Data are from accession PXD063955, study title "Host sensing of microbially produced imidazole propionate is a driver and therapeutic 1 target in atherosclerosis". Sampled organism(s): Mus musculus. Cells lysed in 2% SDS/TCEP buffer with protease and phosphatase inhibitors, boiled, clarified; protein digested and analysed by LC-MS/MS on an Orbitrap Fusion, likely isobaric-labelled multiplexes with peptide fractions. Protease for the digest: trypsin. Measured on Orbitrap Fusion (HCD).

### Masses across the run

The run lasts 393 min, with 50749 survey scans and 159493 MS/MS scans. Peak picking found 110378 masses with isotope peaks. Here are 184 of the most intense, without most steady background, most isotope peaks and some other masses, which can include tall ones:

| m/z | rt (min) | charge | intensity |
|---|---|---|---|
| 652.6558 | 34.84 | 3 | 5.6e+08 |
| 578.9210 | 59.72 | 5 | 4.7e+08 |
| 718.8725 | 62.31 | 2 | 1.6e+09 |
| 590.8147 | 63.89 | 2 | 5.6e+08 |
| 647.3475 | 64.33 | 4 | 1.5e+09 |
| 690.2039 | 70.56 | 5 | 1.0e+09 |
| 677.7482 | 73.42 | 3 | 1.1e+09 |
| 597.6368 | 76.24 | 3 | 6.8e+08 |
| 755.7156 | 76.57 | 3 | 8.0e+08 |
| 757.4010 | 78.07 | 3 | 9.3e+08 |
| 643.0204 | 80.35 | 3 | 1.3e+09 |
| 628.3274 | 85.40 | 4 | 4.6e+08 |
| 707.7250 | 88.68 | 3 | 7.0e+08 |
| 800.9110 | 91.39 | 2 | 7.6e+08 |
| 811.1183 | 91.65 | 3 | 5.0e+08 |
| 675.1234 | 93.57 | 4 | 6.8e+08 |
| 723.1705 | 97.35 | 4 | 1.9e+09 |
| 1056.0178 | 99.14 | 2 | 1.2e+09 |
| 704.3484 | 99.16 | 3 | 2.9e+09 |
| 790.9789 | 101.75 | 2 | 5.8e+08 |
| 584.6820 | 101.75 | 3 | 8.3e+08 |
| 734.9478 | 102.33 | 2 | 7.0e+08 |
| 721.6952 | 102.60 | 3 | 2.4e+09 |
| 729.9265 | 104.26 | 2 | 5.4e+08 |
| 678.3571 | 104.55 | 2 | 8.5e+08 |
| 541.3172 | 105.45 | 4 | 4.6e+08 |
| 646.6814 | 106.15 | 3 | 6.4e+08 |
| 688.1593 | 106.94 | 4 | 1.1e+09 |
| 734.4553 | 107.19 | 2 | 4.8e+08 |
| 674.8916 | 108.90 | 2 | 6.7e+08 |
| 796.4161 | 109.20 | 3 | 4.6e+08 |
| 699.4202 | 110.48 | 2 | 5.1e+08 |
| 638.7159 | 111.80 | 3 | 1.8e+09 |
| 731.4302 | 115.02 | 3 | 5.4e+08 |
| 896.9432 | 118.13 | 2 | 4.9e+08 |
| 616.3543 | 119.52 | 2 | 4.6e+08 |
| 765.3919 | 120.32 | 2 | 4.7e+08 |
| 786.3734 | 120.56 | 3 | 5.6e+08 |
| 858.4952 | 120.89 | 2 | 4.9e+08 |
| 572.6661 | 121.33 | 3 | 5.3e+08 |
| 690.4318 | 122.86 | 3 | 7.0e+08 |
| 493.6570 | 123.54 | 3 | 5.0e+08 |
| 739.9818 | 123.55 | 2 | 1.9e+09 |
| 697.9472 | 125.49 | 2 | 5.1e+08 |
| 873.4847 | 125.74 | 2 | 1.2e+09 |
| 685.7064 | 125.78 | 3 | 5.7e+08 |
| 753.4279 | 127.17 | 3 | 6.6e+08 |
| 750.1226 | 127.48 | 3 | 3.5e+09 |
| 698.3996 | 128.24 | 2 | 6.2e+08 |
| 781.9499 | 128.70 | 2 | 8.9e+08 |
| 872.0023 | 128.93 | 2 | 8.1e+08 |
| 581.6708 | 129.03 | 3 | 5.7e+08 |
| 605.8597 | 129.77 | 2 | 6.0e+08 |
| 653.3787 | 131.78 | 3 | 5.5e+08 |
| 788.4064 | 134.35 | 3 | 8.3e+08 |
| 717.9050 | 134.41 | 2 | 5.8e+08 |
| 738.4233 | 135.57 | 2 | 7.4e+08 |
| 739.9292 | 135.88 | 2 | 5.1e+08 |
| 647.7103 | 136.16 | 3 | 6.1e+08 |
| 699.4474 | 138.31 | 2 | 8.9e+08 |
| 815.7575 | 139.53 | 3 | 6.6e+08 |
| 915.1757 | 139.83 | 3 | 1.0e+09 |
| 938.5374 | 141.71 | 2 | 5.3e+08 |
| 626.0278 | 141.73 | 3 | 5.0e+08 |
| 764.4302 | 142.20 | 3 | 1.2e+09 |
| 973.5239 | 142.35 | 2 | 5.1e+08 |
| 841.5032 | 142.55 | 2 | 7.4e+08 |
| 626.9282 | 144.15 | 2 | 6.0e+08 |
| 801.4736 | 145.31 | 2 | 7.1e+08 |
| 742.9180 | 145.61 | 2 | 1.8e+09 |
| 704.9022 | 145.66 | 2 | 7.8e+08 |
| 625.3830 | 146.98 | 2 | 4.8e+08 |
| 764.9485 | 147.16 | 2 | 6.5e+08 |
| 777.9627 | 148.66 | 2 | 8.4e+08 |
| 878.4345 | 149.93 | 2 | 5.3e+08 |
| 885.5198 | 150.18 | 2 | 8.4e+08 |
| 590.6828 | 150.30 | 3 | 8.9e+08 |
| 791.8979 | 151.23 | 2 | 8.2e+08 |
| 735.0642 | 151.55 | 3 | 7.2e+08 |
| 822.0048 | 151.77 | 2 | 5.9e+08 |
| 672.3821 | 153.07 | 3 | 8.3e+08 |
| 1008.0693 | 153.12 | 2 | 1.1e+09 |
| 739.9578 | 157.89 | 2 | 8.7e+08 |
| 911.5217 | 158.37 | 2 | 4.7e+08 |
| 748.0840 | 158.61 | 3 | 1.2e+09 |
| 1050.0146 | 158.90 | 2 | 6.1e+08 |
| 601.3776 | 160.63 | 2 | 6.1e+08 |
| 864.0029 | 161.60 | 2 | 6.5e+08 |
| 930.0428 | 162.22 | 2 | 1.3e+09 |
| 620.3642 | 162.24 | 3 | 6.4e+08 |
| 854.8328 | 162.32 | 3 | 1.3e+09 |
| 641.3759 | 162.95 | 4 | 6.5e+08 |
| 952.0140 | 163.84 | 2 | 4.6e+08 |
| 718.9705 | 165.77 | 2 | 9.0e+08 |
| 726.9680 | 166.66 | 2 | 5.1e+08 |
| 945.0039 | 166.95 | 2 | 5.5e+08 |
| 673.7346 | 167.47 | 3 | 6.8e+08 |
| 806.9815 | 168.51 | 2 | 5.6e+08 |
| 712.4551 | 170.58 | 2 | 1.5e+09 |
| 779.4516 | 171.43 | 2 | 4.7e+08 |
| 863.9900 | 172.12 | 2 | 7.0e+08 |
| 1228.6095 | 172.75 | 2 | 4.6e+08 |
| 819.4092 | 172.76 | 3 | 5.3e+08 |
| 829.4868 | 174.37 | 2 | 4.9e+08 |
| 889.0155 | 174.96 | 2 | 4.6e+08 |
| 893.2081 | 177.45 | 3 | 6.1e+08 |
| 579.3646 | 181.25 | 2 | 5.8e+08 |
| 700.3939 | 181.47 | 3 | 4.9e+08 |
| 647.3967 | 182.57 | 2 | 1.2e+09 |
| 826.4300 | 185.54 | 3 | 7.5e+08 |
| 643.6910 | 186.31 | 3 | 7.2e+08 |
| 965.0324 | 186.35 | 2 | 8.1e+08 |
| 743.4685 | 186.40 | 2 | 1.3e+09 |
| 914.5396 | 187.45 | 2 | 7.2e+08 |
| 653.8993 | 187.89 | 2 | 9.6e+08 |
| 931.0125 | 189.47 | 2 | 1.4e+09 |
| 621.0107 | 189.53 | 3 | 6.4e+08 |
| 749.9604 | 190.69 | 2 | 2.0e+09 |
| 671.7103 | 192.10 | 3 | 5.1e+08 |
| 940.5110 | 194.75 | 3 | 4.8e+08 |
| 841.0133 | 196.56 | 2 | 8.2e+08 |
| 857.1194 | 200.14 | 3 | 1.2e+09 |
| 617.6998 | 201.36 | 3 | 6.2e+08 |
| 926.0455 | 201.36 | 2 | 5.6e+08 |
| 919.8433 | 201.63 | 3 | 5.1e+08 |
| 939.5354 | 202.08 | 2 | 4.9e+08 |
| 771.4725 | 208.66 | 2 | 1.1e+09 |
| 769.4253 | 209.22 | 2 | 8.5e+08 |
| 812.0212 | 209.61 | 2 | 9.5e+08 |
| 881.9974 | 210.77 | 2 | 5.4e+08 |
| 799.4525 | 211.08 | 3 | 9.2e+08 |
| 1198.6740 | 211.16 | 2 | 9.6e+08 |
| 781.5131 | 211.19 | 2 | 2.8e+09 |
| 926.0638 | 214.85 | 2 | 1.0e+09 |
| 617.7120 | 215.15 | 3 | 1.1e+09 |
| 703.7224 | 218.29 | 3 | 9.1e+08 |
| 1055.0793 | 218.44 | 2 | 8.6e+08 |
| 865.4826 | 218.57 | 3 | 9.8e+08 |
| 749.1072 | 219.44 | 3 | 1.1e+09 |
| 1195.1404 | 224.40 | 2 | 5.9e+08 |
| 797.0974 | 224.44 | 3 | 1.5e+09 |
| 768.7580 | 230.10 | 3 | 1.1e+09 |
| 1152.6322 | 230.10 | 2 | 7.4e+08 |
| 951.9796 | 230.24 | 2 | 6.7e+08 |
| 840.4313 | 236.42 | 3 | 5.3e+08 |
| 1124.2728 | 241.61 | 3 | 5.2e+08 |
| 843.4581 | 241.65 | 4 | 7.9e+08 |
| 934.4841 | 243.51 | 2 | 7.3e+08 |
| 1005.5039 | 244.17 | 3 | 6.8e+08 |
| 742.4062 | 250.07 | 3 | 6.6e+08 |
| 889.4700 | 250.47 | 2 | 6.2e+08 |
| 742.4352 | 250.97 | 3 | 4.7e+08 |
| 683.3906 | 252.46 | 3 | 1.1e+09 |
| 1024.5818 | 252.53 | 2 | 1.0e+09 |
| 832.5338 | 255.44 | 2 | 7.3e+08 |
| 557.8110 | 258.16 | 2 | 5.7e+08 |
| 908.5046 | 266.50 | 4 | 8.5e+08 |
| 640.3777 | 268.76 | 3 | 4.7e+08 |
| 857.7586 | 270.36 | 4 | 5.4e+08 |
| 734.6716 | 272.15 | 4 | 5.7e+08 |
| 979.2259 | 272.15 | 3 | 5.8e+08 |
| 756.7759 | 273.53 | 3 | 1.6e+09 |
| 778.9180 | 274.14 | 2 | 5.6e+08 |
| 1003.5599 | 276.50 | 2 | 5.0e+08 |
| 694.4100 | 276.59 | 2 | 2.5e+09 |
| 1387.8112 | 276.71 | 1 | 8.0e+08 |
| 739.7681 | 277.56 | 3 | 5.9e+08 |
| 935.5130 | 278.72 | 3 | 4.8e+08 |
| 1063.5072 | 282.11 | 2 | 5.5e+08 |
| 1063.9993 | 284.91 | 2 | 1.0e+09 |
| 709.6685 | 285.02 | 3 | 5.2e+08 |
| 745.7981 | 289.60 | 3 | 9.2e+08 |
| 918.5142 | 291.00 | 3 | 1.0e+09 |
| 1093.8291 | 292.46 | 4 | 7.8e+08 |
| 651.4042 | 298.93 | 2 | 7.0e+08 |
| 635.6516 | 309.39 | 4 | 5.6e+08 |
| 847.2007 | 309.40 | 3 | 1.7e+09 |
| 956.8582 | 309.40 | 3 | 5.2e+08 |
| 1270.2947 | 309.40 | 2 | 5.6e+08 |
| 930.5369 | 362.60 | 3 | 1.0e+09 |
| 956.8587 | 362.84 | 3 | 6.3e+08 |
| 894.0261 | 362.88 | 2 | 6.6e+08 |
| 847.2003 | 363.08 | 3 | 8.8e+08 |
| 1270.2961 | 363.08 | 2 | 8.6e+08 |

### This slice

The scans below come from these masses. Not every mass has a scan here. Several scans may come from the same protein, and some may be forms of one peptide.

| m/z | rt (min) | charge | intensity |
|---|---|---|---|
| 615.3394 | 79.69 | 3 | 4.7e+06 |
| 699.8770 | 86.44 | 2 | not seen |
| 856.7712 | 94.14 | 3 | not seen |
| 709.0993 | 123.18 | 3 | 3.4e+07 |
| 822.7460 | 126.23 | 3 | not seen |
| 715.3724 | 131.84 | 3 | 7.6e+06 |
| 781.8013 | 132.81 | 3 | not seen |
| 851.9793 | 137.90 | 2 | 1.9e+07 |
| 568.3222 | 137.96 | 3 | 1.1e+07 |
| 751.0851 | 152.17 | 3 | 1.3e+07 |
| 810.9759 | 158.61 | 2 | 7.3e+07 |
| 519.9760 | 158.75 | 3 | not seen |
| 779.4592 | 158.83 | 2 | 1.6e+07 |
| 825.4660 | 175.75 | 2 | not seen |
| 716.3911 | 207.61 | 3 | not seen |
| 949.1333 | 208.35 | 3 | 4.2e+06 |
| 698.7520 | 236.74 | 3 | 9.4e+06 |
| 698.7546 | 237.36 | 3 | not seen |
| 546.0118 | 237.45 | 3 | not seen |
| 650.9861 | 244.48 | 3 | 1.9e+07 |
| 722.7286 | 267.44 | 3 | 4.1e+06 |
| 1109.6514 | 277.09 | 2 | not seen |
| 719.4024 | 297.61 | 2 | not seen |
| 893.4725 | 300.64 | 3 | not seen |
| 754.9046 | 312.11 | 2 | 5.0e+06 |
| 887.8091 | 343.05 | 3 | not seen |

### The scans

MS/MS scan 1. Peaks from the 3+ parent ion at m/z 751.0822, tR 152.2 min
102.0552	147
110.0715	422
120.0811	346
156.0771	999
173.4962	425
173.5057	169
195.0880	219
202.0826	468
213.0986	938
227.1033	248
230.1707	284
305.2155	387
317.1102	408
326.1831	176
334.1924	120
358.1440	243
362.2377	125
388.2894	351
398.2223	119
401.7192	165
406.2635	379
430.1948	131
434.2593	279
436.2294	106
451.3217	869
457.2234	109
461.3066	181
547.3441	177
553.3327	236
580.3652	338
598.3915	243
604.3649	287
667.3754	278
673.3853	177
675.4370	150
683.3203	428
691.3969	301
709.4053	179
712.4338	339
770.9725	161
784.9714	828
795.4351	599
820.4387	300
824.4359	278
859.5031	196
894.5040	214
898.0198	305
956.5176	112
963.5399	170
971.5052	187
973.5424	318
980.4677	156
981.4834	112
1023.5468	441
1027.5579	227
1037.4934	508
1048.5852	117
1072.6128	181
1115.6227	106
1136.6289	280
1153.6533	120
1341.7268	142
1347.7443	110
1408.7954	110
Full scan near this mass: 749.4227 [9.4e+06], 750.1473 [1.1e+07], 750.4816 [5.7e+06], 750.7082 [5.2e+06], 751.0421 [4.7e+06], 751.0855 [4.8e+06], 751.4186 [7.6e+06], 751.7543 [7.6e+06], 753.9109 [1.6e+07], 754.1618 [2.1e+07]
Interpreted peaks:
* 156.0771 = y1 +H
* 213.0986 = y2 +G
* 326.1831 = y3 +I
* 457.2234 = y4 +M
* 683.3203 = y6 +PE
* 1115.6227 = y7 +K(tmtpro)
* 406.2635 = b1 +(tmtpro)-T
* 553.3327 = b2 +F
* 667.3754 = b3 +N
* 795.4351 = b4 +Q
* 894.5040 = b5 +V
* 1023.5468 = b6 +E
* 1136.6289 = b7 +I
* 784.9714 = b8(2+) +K(tmtpro)
* 898.0198 = b10(2+) +PE
* 963.5399 = b11(2+) +M
* 1048.5852 = b13(2+) +IG
* 195.0880 = y2-H2O
* 227.1033 = internal-PE
* 358.1440 = internal-PEM
* 675.4370 = internal-EIK(tmtpro)
* 102.0552 = immonium E
* 110.0715 = immonium H
* 120.0811 = immonium F
* 305.2155 = cleaved tag
Peptide matches:
1. (tmtpro)-TFNQVEIK(tmtpro)PEMIGH	99%
Protein: Small ribosomal subunit protein uS19 (Rps15, P62843)

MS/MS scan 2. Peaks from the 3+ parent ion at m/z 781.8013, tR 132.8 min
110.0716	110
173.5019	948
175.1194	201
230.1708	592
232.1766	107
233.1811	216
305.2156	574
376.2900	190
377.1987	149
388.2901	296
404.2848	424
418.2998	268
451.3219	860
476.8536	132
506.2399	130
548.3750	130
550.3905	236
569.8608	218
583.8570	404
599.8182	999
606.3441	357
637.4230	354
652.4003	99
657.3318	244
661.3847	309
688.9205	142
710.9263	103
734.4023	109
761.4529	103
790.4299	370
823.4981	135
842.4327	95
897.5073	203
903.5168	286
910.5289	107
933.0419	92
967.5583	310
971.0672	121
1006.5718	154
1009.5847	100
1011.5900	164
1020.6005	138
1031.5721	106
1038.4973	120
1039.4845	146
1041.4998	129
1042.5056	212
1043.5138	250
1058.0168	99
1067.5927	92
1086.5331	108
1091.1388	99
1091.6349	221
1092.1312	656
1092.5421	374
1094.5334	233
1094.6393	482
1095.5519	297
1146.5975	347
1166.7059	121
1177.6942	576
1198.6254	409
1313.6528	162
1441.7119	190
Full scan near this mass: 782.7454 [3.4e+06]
Interpreted peaks:
* 451.3219 = y1 +K(tmtpro)
* 550.3905 = y2 +V
* 637.4230 = y3 +S
* 823.4981 = y4 +W
* 910.5289 = y5 +S
* 967.5583 = y6 +G
* 1177.6942 = y8 +PL
* 404.2848 = b1 +(tmtpro)-V
* 606.3441 = b3 +SD
* 734.4023 = b4 +Q
* 1166.7059 = b5 +K(tmtpro)
* 583.8570 = b5(2+)
* 688.9205 = b7(2+) +PL
* 897.5073 = b11(2+)
* 376.2900 = a1
* 305.2156 = cleaved tag
Peptide matches:
1. (tmtpro)-VSDQK(tmtpro)PLGSWSVK(tmtpro)	99%
Protein: Nucleolar protein 11 (Nol11, Q8BJW5)
Another precursor seems to contribute: (tmtpro)-LQDEIQNMK(tmtpro)EEMAR, 3+, precursor 781.74. Ions: y1 175.1194, y3 377.1987, y4 506.2399, b3 661.3847, b4 790.4299, b5 903.5168, b6 1031.5721, y6 1067.5927, y7 1198.6254

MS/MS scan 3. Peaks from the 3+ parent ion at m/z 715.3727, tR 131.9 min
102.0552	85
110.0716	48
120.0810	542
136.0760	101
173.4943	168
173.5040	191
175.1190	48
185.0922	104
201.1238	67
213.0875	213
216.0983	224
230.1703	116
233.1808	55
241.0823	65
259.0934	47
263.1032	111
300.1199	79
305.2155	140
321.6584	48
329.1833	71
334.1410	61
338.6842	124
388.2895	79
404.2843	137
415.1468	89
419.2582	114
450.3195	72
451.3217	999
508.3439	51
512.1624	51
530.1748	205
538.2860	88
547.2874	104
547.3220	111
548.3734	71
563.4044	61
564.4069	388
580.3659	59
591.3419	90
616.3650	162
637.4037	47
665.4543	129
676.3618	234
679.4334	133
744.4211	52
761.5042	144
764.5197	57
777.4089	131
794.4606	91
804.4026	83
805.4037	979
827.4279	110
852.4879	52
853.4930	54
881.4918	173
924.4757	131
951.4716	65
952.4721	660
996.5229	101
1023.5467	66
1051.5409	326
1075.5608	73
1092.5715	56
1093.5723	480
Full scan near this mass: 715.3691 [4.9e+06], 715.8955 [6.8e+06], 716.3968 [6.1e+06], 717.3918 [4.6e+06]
Interpreted peaks:
* 451.3217 = y1 +K(tmtpro)
* 564.4069 = y2 +I
* 679.4334 = y3 +D
* 794.4606 = y4 +D
* 881.4918 = y5 +S
* 996.5229 = y6 +D
* 1093.5723 = y7 +P
* 547.2874 = y7(2+)
* 419.2582 = b1 +(tmtpro)-N
* 547.3220 = b2 +Q
* 676.3618 = b3 +E
* 805.4037 = b4 +E
* 952.4721 = b5 +F
* 1051.5409 = b6 +V
* 1075.5608 = y7-H2O
* 538.2860 = y7-H2O(2+)
* 777.4089 = a4
* 924.4757 = a5
* 1023.5467 = a6
* 185.0922 = internal-PD-CO
* 213.0875 = internal-PD
* 241.0823 = internal-EE-H2O
* 259.0934 = internal-EE
* 300.1199 = internal-PDS
* 415.1468 = internal-PDSD
* 530.1748 = internal-PDSDD
* 102.0552 = immonium E
* 120.0810 = immonium F
* 305.2155 = cleaved tag
Peptide matches:
1. (tmtpro)-NQEEFVPDSDDIK(tmtpro)	99%
Protein: Inverted formin-2 (Inf2, Q0GNC1)

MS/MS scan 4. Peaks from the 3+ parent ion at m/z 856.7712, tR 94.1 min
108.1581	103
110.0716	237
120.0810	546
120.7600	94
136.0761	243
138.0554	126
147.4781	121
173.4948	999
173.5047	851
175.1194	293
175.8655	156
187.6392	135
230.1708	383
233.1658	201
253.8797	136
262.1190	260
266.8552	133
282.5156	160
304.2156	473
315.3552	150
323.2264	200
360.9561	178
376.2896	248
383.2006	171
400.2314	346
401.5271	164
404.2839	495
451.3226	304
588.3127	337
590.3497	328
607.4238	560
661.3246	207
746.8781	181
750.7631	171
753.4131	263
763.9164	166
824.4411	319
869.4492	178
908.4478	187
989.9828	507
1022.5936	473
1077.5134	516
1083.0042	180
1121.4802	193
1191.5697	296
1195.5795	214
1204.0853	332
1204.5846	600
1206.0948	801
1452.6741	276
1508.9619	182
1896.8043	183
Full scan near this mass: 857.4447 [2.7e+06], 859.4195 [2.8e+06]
Interpreted peaks:
* 175.1194 = y1 +R
* 607.4238 = y2 +K(tmtpro)
* 304.2156 = y2(2+)
* 1022.5936 = y6
* 763.9164 = y10(2+)
* 908.4478 = y12(2+) +C(cam)E
* 989.9828 = y13(2+) +Y
* 404.2839 = b1 +(tmtpro)-V
* 590.3497 = b3 +AD
* 753.4131 = b4 +Y
* 376.2896 = a1
* 136.0761 = immonium Y
Peptide matches:
1. (tmtpro)-VADYC(cam)ENNYIQATDK(tmtpro)R	90%
Protein: Abl interactor 1 (Abi1, Q8CBW3)

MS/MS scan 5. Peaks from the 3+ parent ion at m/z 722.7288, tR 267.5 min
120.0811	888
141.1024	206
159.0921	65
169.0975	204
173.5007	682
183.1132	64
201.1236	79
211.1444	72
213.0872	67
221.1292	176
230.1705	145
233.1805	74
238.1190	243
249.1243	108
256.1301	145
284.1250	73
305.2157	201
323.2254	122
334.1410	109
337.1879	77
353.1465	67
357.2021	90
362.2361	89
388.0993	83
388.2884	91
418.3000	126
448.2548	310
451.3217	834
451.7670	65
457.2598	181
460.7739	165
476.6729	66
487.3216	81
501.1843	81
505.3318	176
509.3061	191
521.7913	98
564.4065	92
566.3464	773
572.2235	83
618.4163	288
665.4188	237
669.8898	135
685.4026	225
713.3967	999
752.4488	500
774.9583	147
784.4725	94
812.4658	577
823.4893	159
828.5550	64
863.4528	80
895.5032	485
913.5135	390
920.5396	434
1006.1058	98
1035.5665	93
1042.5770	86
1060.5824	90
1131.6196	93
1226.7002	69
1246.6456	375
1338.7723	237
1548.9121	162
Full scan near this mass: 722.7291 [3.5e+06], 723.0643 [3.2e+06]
Interpreted peaks:
* 451.3217 = y1 +K(tmtpro)
* 566.3464 = y2 +D
* 665.4188 = y3 +V
* 752.4488 = y4 +S
* 823.4893 = y5 +A
* 920.5396 = y6 +P
* 460.7739 = y6(2+)
* 1035.5665 = y7 +D
* 362.2361 = b1 +(tmtpro)-G
* 509.3061 = b2 +F
* 713.3967 = b4 +GF
* 812.4658 = b5 +V
* 913.5135 = b6 +T
* 1060.5824 = b7 +F
* 1131.6196 = b8 +A
* 1246.6456 = b9 +D
* 451.7670 = y6-H2O(2+)
* 895.5032 = b6-H2O
* 1042.5770 = b7-H2O
* 685.4026 = a4
* 784.4725 = a5
* 141.1024 = internal-PA-CO
* 169.0975 = internal-PA
* 183.1132 = internal-VT-H2O
* 201.1236 = internal-VT
* 213.0872 = internal-DP
* 221.1292 = internal-TF-CO
* 238.1190 = internal-PAS-H2O
* 249.1243 = internal-TF
* 256.1301 = internal-PAS
* 284.1250 = internal-ADP
* 334.1410 = internal-FAD
* 120.0811 = immonium F
* 305.2157 = cleaved tag
Peptide matches:
1. (tmtpro)-GFGFVTFADPASVDK(tmtpro)	99%
Protein: RNA-binding protein Musashi homolog 2 (Msi2, Q920Q6)

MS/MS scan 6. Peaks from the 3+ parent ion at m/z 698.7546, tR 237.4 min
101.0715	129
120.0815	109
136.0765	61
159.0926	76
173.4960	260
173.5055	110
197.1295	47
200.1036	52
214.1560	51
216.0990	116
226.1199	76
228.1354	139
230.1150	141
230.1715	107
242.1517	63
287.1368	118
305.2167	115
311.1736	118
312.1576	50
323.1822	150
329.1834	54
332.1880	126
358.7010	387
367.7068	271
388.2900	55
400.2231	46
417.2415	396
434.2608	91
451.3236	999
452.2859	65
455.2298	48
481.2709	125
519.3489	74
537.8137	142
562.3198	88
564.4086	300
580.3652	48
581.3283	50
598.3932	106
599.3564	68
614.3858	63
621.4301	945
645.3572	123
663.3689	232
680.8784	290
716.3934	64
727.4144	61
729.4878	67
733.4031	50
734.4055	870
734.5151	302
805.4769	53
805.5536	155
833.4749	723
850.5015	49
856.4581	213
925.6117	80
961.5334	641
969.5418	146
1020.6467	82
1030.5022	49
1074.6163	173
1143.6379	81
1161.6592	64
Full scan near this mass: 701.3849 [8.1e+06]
Interpreted peaks:
* 451.3236 = y1 +K(tmtpro)
* 564.4086 = y2 +L
* 621.4301 = y3 +G
* 734.5151 = y4 +L
* 805.5536 = y5 +A
* 1020.6467 = y7 +SQ
* 434.2608 = b1 +(tmtpro)-E
* 562.3198 = b2 +Q
* 663.3689 = b3 +T
* 734.4055 = b4 +A
* 833.4749 = b5 +V
* 961.5334 = b6 +Q
* 1074.6163 = b7 +I
* 1161.6592 = b8 +S
* 645.3572 = b3-H2O
* 716.3934 = b4-H2O
* 1143.6379 = b8-H2O
* 805.4769 = a5
* 200.1036 = internal-QA
* 214.1560 = internal-QI-CO
* 216.0990 = internal-SQ
* 228.1354 = internal-VQ
* 230.1150 = internal-QT
* 242.1517 = internal-QI
* 287.1368 = internal-SQA
* 311.1736 = internal-QIS-H2O
* 329.1834 = internal-QIS
* 400.2231 = internal-QTAV
* 101.0715 = immonium Q
* 305.2167 = cleaved tag
Peptide matches:
1. (tmtpro)-EQTAVQISQALGLK(tmtpro)	99%
Protein: R86 (Serpinb9b, Q9DAV6)

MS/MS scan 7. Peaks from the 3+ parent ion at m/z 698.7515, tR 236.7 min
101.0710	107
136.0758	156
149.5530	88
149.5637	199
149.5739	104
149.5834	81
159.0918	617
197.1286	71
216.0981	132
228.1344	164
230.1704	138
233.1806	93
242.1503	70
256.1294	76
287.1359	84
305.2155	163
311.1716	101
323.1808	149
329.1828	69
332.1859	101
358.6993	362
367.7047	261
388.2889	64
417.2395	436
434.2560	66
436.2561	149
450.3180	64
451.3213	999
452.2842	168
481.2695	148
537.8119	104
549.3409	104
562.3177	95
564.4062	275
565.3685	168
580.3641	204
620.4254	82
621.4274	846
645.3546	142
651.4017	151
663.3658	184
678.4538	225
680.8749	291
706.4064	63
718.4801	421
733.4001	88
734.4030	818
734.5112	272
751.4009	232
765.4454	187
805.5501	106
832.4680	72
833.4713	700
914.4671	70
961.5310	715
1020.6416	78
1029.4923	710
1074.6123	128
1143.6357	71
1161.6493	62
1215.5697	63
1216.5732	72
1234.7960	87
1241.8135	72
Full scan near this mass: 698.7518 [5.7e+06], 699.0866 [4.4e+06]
Same precursor as scan 6. The peaks in common include scan 6's b7, b8, y1, y2, y3, y4, y5 and y7.
Interpreted peaks:
* 451.3213 = y1 +K(tmtpro)
* 564.4062 = y2 +L
* 621.4274 = y3 +G
* 734.5112 = y4 +L
* 805.5501 = y5 +A
* 1020.6416 = y7 +SQ
* 434.2560 = b1 +(tmtpro)-E
* 562.3177 = b2 +Q
* 663.3658 = b3 +T
* 734.4030 = b4 +A
* 833.4713 = b5 +V
* 961.5310 = b6 +Q
* 1074.6123 = b7 +I
* 1161.6493 = b8 +S
* 645.3546 = b3-H2O
* 1143.6357 = b8-H2O
* 706.4064 = a4
* 216.0981 = internal-SQ
* 228.1344 = internal-VQ
* 242.1503 = internal-QI
* 287.1359 = internal-SQA
* 311.1716 = internal-QIS-H2O
* 329.1828 = internal-QIS
* 101.0710 = immonium Q
* 305.2155 = cleaved tag
Peptide matches:
1. (tmtpro)-EQTAVQISQALGLK(tmtpro)	99%
Protein: R86 (Serpinb9b, Q9DAV6)

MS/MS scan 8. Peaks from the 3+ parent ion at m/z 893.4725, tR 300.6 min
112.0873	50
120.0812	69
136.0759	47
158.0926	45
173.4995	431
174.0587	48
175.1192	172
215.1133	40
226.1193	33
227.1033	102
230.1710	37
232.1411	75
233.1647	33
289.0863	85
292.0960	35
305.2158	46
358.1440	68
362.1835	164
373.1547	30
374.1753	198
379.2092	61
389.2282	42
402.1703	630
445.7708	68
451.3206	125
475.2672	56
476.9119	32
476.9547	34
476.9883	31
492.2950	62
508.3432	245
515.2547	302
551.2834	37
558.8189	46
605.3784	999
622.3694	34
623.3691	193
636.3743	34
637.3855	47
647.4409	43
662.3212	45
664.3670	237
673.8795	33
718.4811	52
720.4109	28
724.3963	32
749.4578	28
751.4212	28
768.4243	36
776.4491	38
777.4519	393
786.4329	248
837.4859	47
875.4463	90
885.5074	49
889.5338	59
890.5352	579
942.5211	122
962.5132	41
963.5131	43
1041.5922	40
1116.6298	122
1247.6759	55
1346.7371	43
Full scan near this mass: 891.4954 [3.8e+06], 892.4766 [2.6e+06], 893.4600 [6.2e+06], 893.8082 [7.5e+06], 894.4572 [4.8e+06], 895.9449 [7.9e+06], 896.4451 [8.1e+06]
Interpreted peaks:
* 451.3206 = y1 +K(tmtpro)
* 508.3432 = y2 +G
* 623.3691 = y3 +N(deam)
* 786.4329 = y4 +Y
* 885.5074 = y5 +V
* 942.5211 = y6 +G
* 1041.5922 = y7 +V
* 551.2834 = b2 +(tmtpro)-DM
* 664.3670 = b3 +I
* 777.4519 = b4 +I
* 890.5352 = b5 +L
* 1116.6298 = b7 +PE
* 1247.6759 = b8 +M
* 1346.7371 = b9 +V
* 768.4243 = y4-H2O
* 636.3743 = a3
* 749.4578 = a4
* 292.0960 = internal-GSM(ox)
* 358.1440 = internal-PEM
* 136.0759 = immonium Y
* 305.2158 = cleaved tag
Peptide matches:
1. (tmtpro)-DMIILPEMVGSM(ox)VGVYN(deam)GK(tmtpro)	99%
Protein: Small ribosomal subunit protein uS19 (Rps15, P62843)

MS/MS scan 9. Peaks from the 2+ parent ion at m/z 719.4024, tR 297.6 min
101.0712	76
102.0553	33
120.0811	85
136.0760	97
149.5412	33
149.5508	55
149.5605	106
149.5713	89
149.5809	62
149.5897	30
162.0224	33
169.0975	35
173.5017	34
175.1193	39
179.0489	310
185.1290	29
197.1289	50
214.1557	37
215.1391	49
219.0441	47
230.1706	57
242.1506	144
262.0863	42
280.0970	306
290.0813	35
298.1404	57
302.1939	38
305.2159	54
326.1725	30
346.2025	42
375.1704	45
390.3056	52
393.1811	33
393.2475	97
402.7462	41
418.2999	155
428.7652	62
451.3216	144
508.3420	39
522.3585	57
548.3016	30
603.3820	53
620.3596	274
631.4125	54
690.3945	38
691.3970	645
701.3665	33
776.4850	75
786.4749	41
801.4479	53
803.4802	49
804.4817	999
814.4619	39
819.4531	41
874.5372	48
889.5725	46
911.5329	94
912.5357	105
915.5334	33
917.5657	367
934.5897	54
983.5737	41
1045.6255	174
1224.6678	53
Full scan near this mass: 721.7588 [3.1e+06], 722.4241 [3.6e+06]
Interpreted peaks:
* 179.0489 = y1 +C(cam)
* 280.0970 = y2 +T
* 393.1811 = y3 +L
* 418.2999 = b1 +(tmtpro)-I
* 620.3596 = b3 +SD
* 691.3970 = b4 +A
* 804.4817 = b5 +L
* 917.5657 = b6 +L
* 1045.6255 = b7 +Q
* 262.0863 = y2-H2O
* 375.1704 = y3-H2O
* 786.4749 = b5-H2O
* 390.3056 = a1
* 776.4850 = a5
* 889.5725 = a6
* 185.1290 = internal-AL
* 197.1289 = internal-LT-H2O
* 214.1557 = internal-LQ-CO
* 215.1391 = internal-LT
* 242.1506 = internal-LQ
* 101.0712 = immonium Q
* 305.2159 = cleaved tag
Peptide matches:
1. (tmtpro)-ISDALLQLTC(cam)	99%
Protein: Inverted formin-2 (Inf2, Q0GNC1)

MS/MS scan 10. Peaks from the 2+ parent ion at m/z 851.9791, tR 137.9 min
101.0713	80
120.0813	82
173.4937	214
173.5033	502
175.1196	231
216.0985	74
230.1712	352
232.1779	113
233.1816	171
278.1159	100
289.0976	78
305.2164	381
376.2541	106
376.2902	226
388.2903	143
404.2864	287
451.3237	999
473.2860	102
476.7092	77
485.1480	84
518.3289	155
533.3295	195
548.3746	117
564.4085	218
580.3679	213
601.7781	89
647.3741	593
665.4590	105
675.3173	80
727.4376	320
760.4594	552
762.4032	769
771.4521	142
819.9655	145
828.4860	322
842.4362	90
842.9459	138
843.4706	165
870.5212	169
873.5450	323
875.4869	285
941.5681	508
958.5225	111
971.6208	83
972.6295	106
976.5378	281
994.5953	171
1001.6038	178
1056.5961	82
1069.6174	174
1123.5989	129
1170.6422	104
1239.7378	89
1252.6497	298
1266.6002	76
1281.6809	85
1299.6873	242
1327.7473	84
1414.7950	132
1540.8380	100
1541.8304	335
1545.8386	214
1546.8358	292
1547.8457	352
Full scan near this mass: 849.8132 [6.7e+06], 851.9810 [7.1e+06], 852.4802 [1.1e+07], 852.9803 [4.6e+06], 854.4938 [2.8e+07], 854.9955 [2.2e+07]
Interpreted peaks:
* 451.3237 = y1 +K(tmtpro)
* 580.3679 = y2 +E
* 727.4376 = y3 +F
* 828.4860 = y4 +T
* 941.5681 = y5 +L
* 1056.5961 = y6 +D
* 1170.6422 = y7 +N
* 1299.6873 = y8 +E
* 404.2864 = b1 +(tmtpro)-V
* 533.3295 = b2 +E
* 647.3741 = b3 +N
* 762.4032 = b4 +D
* 875.4869 = b5 +L
* 976.5378 = b6 +T
* 1123.5989 = b7 +F
* 1252.6497 = b8 +E
* 1281.6809 = y8-H2O
* 958.5225 = b6-H2O
* 376.2902 = a1
* 843.4706 = precursor-NH3(2+)
* 120.0813 = immonium F
* 305.2164 = cleaved tag
Peptide matches:
1. (tmtpro)-VENDLTFEK(tmtpro)	99%
Protein: R86 (Serpinb9b, Q9DAV6)

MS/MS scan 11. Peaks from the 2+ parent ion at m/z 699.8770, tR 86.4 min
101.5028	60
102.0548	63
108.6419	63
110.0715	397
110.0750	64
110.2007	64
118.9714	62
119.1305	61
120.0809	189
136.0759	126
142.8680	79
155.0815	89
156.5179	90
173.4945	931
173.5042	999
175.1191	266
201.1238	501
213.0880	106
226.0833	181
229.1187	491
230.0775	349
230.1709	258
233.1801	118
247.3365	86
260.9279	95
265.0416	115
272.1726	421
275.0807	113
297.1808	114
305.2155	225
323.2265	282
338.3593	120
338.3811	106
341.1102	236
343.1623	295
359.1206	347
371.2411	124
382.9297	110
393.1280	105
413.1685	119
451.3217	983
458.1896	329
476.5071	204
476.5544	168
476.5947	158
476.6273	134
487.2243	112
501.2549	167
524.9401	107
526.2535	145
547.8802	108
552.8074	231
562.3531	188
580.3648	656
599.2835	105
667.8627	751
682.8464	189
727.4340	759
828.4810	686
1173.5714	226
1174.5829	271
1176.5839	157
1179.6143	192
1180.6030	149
Relative to scan 10, the neutral mass is about 304.20 Da lighter. Shared peaks include scan 10's y1, y2, y3 and y4. Shifted by that mass: scan 10's b2 to 229.1187, b3 to 343.1623, b4 to 458.1896.
Interpreted peaks:
* 451.3217 = y1 +K(tmtpro)
* 580.3648 = y2 +E
* 727.4340 = y3 +F
* 828.4810 = y4 +T
* 229.1187 = b2 +VE
* 343.1623 = b3 +N
* 458.1896 = b4 +D
* 562.3531 = y2-H2O
* 201.1238 = a2
* 341.1102 = internal-END-H2O
* 359.1206 = internal-END
* 102.0548 = immonium E
* 120.0809 = immonium F
* 305.2155 = cleaved tag
Peptide matches:
1. VENDLTFEK(tmtpro)	99%
Protein: R86 (Serpinb9b, Q9DAV6)

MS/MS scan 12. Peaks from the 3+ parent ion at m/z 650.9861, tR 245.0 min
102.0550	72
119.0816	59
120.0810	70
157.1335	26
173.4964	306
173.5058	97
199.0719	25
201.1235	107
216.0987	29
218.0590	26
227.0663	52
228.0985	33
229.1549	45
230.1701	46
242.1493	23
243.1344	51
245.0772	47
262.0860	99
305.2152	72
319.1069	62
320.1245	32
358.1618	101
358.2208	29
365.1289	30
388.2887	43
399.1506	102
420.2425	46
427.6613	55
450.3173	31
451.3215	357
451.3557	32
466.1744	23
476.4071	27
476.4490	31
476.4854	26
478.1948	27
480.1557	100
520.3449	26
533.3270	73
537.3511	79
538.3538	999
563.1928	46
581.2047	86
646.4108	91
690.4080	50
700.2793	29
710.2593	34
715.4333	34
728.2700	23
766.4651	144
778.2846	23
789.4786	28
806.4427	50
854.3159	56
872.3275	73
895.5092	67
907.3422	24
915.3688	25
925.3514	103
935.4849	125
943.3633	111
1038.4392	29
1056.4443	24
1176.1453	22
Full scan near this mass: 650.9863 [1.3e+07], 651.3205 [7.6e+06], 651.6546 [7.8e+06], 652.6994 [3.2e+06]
Interpreted peaks: none
Peptide matches: unassigned

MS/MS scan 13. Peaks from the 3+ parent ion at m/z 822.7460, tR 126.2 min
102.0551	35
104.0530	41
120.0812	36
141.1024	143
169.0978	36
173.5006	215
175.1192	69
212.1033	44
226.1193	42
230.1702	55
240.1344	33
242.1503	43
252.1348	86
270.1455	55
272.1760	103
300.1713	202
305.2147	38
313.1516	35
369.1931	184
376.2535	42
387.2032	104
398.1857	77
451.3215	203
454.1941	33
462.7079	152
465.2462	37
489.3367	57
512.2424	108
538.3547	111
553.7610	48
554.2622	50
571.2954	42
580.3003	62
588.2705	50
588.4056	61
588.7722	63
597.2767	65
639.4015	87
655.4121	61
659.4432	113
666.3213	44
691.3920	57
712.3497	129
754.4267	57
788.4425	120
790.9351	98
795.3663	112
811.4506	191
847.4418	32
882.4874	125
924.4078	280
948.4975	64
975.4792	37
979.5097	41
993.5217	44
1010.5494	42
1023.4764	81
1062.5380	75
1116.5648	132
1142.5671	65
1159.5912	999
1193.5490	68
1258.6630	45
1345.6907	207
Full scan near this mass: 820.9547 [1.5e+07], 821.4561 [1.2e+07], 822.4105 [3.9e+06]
Interpreted peaks:
* 451.3215 = y1 +K(tmtpro)
* 538.3547 = y2 +S
* 639.4015 = y3 +T
* 754.4267 = y4 +D
* 811.4506 = y5 +G
* 882.4874 = y6 +A
* 1010.5494 = y7 +Q
* 465.2462 = b1 +(tmtpro)-C(cam)
* 666.3213 = b3 +SN
* 795.3663 = b4 +E
* 924.4078 = b5 +E
* 1023.4764 = b6 +V
* 993.5217 = y7-NH3
* 1193.5490 = b8-H2O
* 102.0551 = immonium E
* 104.0530 = immonium M
* 305.2147 = cleaved tag
Peptide matches:
1. (tmtpro)-C(cam)SNEEVTSMIQAGDTSK(tmtpro) via the M+1 peak	99%
Protein: Inverted formin-2 (Inf2, Q0GNC1)

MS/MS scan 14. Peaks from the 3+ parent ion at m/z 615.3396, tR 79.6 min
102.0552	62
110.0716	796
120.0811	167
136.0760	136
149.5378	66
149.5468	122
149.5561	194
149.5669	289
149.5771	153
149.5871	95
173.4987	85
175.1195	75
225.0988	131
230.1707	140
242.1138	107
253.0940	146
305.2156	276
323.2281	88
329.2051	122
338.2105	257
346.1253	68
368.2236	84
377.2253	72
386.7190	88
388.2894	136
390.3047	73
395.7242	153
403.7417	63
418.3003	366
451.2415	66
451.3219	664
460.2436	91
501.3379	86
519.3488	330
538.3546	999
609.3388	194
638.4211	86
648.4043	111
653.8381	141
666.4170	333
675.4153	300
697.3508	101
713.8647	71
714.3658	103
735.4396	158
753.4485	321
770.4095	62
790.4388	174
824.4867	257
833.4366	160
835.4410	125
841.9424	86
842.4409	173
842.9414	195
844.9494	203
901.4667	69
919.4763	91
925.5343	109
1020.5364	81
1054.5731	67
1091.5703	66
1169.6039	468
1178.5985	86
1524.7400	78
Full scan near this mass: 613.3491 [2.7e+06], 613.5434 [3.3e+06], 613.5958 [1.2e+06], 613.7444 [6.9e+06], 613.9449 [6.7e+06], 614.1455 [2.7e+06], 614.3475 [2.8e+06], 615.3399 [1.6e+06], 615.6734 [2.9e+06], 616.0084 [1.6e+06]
Interpreted peaks:
* 451.3219 = y1 +K(tmtpro)
* 538.3546 = y2 +S
* 675.4153 = y3 +H
* 338.2105 = y3(2+)
* 790.4388 = y4 +D
* 395.7242 = y4(2+)
* 919.4763 = y5 +E
* 460.2436 = y5(2+)
* 1020.5364 = y6 +T
* 1091.5703 = y7 +A
* 1178.5985 = y8 +S
* 713.8647 = y10(2+) +TF
* 418.3003 = b1 +(tmtpro)-L
* 519.3488 = b2 +T
* 666.4170 = b3 +F
* 753.4485 = b4 +S
* 824.4867 = b5 +A
* 925.5343 = b6 +T
* 1054.5731 = b7 +E
* 1169.6039 = b8 +D
* 653.8381 = b9(2+) +H
* 697.3508 = b10(2+) +S
* 329.2051 = y3-H2O(2+)
* 386.7190 = y4-H2O(2+)
* 901.4667 = y5-H2O
* 451.2415 = y5-H2O(2+)
* 501.3379 = b2-H2O
* 648.4043 = b3-H2O
* 735.4396 = b4-H2O
* 390.3047 = a1
* 638.4211 = a3
* 609.3388 = precursor-H2O(3+)
* 225.0988 = internal-HS
* 253.0940 = internal-DH
* 346.1253 = internal-TED
* 102.0552 = immonium E
* 110.0716 = immonium H
* 120.0811 = immonium F
* 305.2156 = cleaved tag
* 714.3658 = y10(2+)+i
Peptide matches:
1. (tmtpro)-LTFSATEDHSK(tmtpro)	99%
Protein: Deoxyribonuclease-2-alpha (Dnase2, P56542)

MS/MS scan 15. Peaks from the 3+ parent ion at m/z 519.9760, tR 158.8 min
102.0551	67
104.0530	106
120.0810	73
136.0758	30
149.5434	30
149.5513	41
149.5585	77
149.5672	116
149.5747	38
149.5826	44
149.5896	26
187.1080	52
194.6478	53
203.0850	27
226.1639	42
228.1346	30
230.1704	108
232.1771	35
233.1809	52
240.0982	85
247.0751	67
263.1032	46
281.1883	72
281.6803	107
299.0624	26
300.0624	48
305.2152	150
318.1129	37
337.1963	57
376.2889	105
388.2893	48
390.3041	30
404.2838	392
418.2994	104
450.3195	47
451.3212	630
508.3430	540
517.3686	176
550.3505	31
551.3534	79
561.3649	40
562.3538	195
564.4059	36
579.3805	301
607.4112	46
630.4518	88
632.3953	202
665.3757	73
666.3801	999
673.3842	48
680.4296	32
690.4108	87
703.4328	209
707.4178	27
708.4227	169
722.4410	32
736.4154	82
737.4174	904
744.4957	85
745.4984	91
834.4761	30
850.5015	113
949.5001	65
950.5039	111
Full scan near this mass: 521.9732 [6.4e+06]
Interpreted peaks:
* 451.3212 = y1 +K(tmtpro)
* 226.1639 = y1(2+)
* 579.3805 = y2 +Q
* 708.4227 = y3 +E
* 404.2838 = b1 +(tmtpro)-V
* 551.3534 = b2 +F
* 666.3801 = b3 +D
* 737.4174 = b4 +A
* 850.5015 = b5 +I
* 562.3538 = y2-NH3
* 281.6803 = y2-NH3(2+)
* 690.4108 = y3-H2O
* 376.2889 = a1
* 263.1032 = internal-FD
* 102.0551 = immonium E
* 120.0810 = immonium F
* 305.2152 = cleaved tag
Peptide matches:
1. (tmtpro)-VFDAIEQK(tmtpro)	99%
Protein: Inverted formin-2 (Inf2, Q0GNC1)

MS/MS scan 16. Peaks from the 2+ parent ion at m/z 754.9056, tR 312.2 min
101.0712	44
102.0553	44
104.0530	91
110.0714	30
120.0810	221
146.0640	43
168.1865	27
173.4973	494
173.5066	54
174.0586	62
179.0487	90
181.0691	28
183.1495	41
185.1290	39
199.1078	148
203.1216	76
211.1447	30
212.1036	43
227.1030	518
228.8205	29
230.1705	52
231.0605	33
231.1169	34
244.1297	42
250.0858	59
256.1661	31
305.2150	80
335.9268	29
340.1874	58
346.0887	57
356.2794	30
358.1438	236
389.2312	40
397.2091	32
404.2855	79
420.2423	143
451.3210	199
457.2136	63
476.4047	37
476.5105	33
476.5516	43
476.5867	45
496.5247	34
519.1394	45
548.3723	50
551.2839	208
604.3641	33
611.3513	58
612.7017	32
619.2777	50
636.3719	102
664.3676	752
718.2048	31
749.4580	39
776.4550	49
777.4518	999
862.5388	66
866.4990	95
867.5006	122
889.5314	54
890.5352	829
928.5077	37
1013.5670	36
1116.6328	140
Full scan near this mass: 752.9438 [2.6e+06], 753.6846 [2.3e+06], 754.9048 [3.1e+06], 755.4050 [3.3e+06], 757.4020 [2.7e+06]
Against scan 8, the neutral mass is about 1169.60 Da lighter. The peaks in common include scan 8's b2, b3, b4, b5 and b7.
Interpreted peaks:
* 619.2777 = y6
* 420.2423 = b1 +(tmtpro)-D
* 551.2839 = b2 +M
* 664.3676 = b3 +I
* 777.4518 = b4 +I
* 890.5352 = b5 +L
* 1116.6328 = b7 +PE
* 244.1297 = y3-H2O
* 636.3719 = a3
* 749.4580 = a4
* 862.5388 = a5
* 183.1495 = internal-LP-CO
* 199.1078 = internal-PE-CO
* 203.1216 = internal-MV-CO
* 211.1447 = internal-LP
* 227.1030 = internal-PE
* 231.1169 = internal-MV
* 340.1874 = internal-LPE
* 358.1438 = internal-PEM
* 457.2136 = internal-PEMV
* 102.0553 = immonium E
* 104.0530 = immonium M
* 305.2150 = cleaved tag
Peptide matches:
1. (tmtpro)-DMIILPEMVGS	99%
Protein: Small ribosomal subunit protein uS19 (Rps15, P62843)

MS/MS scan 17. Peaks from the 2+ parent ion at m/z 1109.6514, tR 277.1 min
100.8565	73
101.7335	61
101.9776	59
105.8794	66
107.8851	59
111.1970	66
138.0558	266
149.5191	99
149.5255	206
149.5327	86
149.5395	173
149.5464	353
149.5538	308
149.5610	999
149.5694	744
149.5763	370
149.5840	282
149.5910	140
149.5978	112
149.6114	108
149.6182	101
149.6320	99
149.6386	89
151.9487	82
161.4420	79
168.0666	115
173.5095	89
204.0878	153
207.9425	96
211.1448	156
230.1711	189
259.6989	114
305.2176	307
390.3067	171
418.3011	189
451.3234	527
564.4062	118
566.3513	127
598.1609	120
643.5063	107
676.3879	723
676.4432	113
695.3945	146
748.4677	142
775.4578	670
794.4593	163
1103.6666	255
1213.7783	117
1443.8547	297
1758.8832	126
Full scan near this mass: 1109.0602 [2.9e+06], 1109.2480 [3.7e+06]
Interpreted peaks: none
Peptide matches: unidentified

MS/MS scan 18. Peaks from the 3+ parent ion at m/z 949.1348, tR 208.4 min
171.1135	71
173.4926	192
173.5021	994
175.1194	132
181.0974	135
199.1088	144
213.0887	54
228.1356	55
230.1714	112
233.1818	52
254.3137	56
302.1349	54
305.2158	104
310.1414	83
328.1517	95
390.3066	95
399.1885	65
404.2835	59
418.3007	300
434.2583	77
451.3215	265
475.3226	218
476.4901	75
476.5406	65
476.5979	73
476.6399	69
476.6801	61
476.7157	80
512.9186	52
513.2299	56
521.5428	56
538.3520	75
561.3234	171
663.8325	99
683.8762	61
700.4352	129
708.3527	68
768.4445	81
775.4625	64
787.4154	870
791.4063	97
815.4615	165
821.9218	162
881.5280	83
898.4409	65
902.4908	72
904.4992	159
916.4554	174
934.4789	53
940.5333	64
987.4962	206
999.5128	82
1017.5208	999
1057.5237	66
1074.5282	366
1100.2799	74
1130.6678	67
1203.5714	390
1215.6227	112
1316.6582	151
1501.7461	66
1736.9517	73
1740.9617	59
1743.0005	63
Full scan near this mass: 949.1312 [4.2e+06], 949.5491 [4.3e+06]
Interpreted peaks:
* 175.1194 = y1 +R
* 561.3234 = y4 +LC(cam)I
* 787.4154 = y6 +PE
* 916.4554 = y7 +E
* 987.4962 = y8 +A
* 1074.5282 = y9 +S
* 1203.5714 = y10 +E
* 1316.6582 = y11 +L
* 1501.7461 = y13 +AN
* 418.3007 = b1 +(tmtpro)-L
* 475.3226 = b2 +G
* 700.4352 = b4 +PQ
* 815.4615 = b5 +D
* 902.4908 = b6 +S
* 1017.5208 = b7 +D
* 1215.6227 = b9 +PT
* 898.4409 = y7-H2O
* 999.5128 = b7-H2O
* 390.3066 = a1
* 171.1135 = internal-PT-CO
* 181.0974 = internal-PT-H2O
* 199.1088 = internal-PT
* 213.0887 = internal-DP
* 228.1356 = internal-NL
* 302.1349 = internal-TEA
* 310.1414 = internal-PTE-H2O
* 328.1517 = internal-PTE
* 399.1885 = internal-PTEA
* 513.2299 = internal-PTEAN
* 305.2158 = cleaved tag
Peptide matches:
1. (tmtpro)-LGPQDSDPTEANLESAEPELC(cam)IR	99%
Protein: Inverted formin-2 (Inf2, Q0GNC1)
Another precursor seems to contribute: (tmtpro)-EVEELILTESK(tmtpro), 2+, precursor 949.55. Ions: y1 451.3215, y2 538.3520, y4 768.4445, y5 881.5280, b5 904.4992, b7 1130.6678

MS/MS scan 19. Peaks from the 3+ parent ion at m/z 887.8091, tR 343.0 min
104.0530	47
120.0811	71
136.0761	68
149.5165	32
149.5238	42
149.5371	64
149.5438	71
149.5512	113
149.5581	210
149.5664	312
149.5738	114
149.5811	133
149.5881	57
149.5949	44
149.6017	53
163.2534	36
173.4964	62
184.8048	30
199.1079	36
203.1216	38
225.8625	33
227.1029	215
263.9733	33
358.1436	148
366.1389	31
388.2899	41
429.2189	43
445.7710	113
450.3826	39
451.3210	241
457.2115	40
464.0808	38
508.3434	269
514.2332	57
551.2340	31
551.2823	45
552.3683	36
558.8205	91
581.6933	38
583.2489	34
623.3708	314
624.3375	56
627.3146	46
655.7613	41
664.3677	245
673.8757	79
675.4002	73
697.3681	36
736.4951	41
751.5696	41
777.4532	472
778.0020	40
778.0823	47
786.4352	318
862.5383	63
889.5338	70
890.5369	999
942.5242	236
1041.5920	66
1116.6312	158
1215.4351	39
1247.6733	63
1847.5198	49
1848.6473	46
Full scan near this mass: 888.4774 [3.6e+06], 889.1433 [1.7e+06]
Against scan 16, the neutral mass is about 1152.61 Da heavier. Recurring here: that scan's b2, b3, b4, b5 and b7.
Interpreted peaks:
* 451.3210 = y1 +K(tmtpro)
* 508.3434 = y2 +G
* 551.2823 = b2 +(tmtpro)-DM
* 664.3677 = b3 +I
* 777.4532 = b4 +I
* 890.5369 = b5 +L
* 1116.6312 = b7 +PE
* 1247.6733 = b8 +M
* 862.5383 = a5
* 358.1436 = internal-PEM
* 457.2115 = internal-PEMV
* 514.2332 = internal-PEMVG
* 104.0530 = immonium M
* 136.0761 = immonium Y
Peptide matches:
1. (tmtpro)-DMIILPEMVGSMVGVYNGK(tmtpro)	90%
Protein: Small ribosomal subunit protein uS19 (Rps15, P62843)

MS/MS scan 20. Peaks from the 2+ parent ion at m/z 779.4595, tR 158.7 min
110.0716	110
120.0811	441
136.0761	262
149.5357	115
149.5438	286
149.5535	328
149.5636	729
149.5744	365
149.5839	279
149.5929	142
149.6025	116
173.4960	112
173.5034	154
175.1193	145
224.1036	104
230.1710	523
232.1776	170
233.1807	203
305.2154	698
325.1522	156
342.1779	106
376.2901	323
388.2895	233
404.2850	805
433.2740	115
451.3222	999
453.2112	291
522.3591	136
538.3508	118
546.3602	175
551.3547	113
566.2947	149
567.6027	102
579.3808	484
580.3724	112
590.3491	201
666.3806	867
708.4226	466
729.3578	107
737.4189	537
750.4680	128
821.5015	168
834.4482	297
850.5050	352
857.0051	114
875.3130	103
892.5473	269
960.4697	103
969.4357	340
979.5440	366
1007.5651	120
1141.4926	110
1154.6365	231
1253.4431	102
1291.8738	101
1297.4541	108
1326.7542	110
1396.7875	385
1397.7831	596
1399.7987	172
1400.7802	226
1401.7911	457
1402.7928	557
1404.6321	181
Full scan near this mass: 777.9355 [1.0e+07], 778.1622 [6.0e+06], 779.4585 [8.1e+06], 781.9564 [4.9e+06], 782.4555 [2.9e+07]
The same neutral mass as scan 15, at another charge and at about the same time. Recurring here: scan 15's b1, b2, b3, b4, b5, y1, y2 and y3.
Interpreted peaks:
* 451.3222 = y1 +K(tmtpro)
* 579.3808 = y2 +Q
* 708.4226 = y3 +E
* 821.5015 = y4 +I
* 892.5473 = y5 +A
* 1007.5651 = y6 +D
* 1154.6365 = y7 +F
* 404.2850 = b1 +(tmtpro)-V
* 551.3547 = b2 +F
* 666.3806 = b3 +D
* 737.4189 = b4 +A
* 850.5050 = b5 +I
* 979.5440 = b6 +E
* 376.2901 = a1
* 120.0811 = immonium F
* 305.2154 = cleaved tag
Peptide matches:
1. (tmtpro)-VFDAIEQK(tmtpro)	99%
Protein: Inverted formin-2 (Inf2, Q0GNC1)

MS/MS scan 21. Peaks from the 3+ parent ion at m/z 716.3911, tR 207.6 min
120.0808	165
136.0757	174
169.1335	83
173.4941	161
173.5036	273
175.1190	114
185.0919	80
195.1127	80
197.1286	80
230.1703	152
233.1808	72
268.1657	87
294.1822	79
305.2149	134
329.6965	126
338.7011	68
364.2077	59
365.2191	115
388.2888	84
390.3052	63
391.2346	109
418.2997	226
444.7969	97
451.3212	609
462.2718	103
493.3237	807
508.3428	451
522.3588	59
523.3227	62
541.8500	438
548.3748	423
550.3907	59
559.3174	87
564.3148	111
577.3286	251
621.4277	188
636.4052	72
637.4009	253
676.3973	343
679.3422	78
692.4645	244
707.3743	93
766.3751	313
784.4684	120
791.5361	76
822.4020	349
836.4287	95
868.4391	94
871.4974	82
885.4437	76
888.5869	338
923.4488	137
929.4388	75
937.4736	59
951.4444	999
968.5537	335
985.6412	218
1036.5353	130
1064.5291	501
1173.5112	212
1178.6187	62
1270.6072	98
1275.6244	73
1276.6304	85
Interpreted peaks:
* 451.3212 = y1 +K(tmtpro)
* 637.4009 = y2 +W
* 784.4684 = y3 +F
* 871.4974 = y4 +S
* 968.5537 = y5 +P
* 577.3286 = b4
* 676.3973 = b5 +V
* 836.4287 = b6 +C(cam)
* 937.4736 = b7 +T
* 1178.6187 = b9 +QL
* 559.3174 = b4-H2O
* 120.0808 = immonium F
* 305.2149 = cleaved tag
Peptide matches:
1. (tmtpro)-GGGTVC(cam)TQLPSFWK(tmtpro) via the M+1 peak	99%
Protein: Deoxyribonuclease-2-alpha (Dnase2, P56542)

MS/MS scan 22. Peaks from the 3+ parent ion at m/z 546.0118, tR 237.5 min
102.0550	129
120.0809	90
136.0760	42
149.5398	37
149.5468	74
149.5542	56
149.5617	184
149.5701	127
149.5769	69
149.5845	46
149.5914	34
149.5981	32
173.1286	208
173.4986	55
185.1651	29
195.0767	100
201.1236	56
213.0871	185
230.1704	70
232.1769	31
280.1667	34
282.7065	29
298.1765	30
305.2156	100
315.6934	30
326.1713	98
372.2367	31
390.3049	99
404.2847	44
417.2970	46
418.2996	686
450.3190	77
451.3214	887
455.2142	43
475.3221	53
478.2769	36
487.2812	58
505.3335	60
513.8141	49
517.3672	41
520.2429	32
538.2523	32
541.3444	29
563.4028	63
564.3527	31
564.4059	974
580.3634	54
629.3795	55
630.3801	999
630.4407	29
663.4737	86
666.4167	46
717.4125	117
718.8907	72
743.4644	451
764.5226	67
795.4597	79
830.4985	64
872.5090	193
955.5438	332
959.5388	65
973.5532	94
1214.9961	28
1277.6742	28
Interpreted peaks:
* 451.3214 = y1 +K(tmtpro)
* 564.4059 = y2 +I
* 282.7065 = y2(2+)
* 663.4737 = y3 +V
* 764.5226 = y4 +T
* 418.2996 = b1 +(tmtpro)-L
* 630.3801 = b3 +PD
* 743.4644 = b4 +L
* 872.5090 = b5 +E
* 973.5532 = b6 +T
* 955.5438 = b6-H2O
* 390.3049 = a1
* 173.1286 = internal-TV-CO
* 201.1236 = internal-TV
* 213.0871 = internal-PD
* 326.1713 = internal-PDL
* 455.2142 = internal-PDLE
* 102.0550 = immonium E
* 305.2156 = cleaved tag
Peptide matches:
1. (tmtpro)-LPDLETVIK(tmtpro)	99%
Protein: Deoxyribonuclease-2-alpha (Dnase2, P56542)

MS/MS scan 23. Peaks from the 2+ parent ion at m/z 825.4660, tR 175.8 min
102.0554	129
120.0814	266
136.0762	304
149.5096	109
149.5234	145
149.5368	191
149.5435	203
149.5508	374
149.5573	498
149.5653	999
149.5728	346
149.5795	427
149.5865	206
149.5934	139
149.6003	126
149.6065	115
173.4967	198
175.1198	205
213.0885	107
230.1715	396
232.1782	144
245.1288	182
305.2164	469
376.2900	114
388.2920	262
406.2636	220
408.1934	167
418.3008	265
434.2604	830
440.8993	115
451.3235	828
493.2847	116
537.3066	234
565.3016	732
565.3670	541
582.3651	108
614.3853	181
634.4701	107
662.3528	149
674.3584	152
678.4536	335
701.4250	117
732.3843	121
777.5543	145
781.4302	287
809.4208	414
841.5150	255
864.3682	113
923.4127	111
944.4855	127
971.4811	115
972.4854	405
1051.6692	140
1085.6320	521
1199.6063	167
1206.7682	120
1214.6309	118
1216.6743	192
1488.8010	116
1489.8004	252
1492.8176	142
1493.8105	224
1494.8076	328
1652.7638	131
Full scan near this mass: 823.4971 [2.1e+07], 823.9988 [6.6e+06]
Interpreted peaks:
* 451.3235 = y1 +K(tmtpro)
* 565.3670 = y2 +N
* 678.4536 = y3 +I
* 841.5150 = y4 +Y
* 1085.6320 = y6 +PF
* 1216.6743 = y7 +M
* 434.2604 = b1 +(tmtpro)-E
* 565.3016 = b2 +M
* 662.3528 = b3 +P
* 809.4208 = b4 +F
* 972.4854 = b5 +Y
* 1199.6063 = b7 +IN
* 406.2636 = a1
* 537.3066 = a2
* 781.4302 = a4
* 944.4855 = a5
* 408.1934 = internal-PFY
* 102.0554 = immonium E
* 120.0814 = immonium F
* 136.0762 = immonium Y
* 305.2164 = cleaved tag
Peptide matches:
1. (tmtpro)-EMPFYINK(tmtpro)	99%
Protein: R86 (Serpinb9b, Q9DAV6)

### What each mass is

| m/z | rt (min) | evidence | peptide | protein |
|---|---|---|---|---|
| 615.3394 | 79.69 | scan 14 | (tmtpro)-LTFSATEDHSK(tmtpro) | Dnase2 |
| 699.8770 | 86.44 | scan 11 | VENDLTFEK(tmtpro) | Serpinb9b |
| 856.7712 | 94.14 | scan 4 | (tmtpro)-VADYC(cam)ENNYIQATDK(tmtpro)R | Abi1 |
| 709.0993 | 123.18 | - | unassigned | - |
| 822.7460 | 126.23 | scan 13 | (tmtpro)-C(cam)SNEEVTSMIQAGDTSK(tmtpro) via the M+1 peak | Inf2 |
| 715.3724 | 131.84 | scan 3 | (tmtpro)-NQEEFVPDSDDIK(tmtpro) | Inf2 |
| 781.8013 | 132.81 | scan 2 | (tmtpro)-VSDQK(tmtpro)PLGSWSVK(tmtpro) | Nol11 |
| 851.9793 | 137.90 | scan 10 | (tmtpro)-VENDLTFEK(tmtpro) | Serpinb9b |
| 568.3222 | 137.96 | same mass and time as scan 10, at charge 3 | (tmtpro)-VENDLTFEK(tmtpro) | Serpinb9b |
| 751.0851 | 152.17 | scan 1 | (tmtpro)-TFNQVEIK(tmtpro)PEMIGH | Rps15 |
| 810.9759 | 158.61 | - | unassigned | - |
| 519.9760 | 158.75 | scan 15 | (tmtpro)-VFDAIEQK(tmtpro) | Inf2 |
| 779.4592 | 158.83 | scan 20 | (tmtpro)-VFDAIEQK(tmtpro) | Inf2 |
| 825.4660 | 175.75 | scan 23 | (tmtpro)-EMPFYINK(tmtpro) | Serpinb9b |
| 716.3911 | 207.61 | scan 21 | (tmtpro)-GGGTVC(cam)TQLPSFWK(tmtpro) via the M+1 peak | Dnase2 |
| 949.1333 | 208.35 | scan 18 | (tmtpro)-LGPQDSDPTEANLESAEPELC(cam)IR | Inf2 |
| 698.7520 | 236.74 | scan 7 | (tmtpro)-EQTAVQISQALGLK(tmtpro) | Serpinb9b |
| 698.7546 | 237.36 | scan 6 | (tmtpro)-EQTAVQISQALGLK(tmtpro) | Serpinb9b |
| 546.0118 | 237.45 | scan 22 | (tmtpro)-LPDLETVIK(tmtpro) | Dnase2 |
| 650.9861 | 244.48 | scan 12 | unassigned | - |
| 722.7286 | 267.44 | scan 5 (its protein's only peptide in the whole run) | (tmtpro)-GFGFVTFADPASVDK(tmtpro) | Msi2 (rests on one peptide) |
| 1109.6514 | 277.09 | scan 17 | unassigned | - |
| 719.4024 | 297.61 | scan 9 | (tmtpro)-ISDALLQLTC(cam) | Inf2 |
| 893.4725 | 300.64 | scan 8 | (tmtpro)-DMIILPEMVGSM(ox)VGVYN(deam)GK(tmtpro) | Rps15 |
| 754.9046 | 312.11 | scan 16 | (tmtpro)-DMIILPEMVGS | Rps15 |
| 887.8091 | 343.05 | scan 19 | (tmtpro)-DMIILPEMVGSMVGVYNGK(tmtpro) | Rps15 |

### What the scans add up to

- Scans 1, 8, 16 and 19: 3 peptides of Small ribosomal subunit protein uS19 (Rps15, P62843). These scans cover residues 82-114 of its 145 residues.
- Scans 3, 9, 13, 15, 18 and 20: 5 peptides of Inverted formin-2 (Inf2, Q0GNC1). These scans cover residues 18-40, 92-101, 683-699, 915-922 and 1253-1265 of its 1273 residues.
- Scans 6, 7, 10, 11 and 23: 3 peptides of R86 (Serpinb9b, Q9DAV6). These scans cover residues 48-61, 182-189 and 242-250 of its 377 residues.
- Scans 14, 21 and 22: 3 peptides of Deoxyribonuclease-2-alpha (Dnase2, P56542). These scans cover residues 196-204, 289-299 and 324-337 of its 353 residues.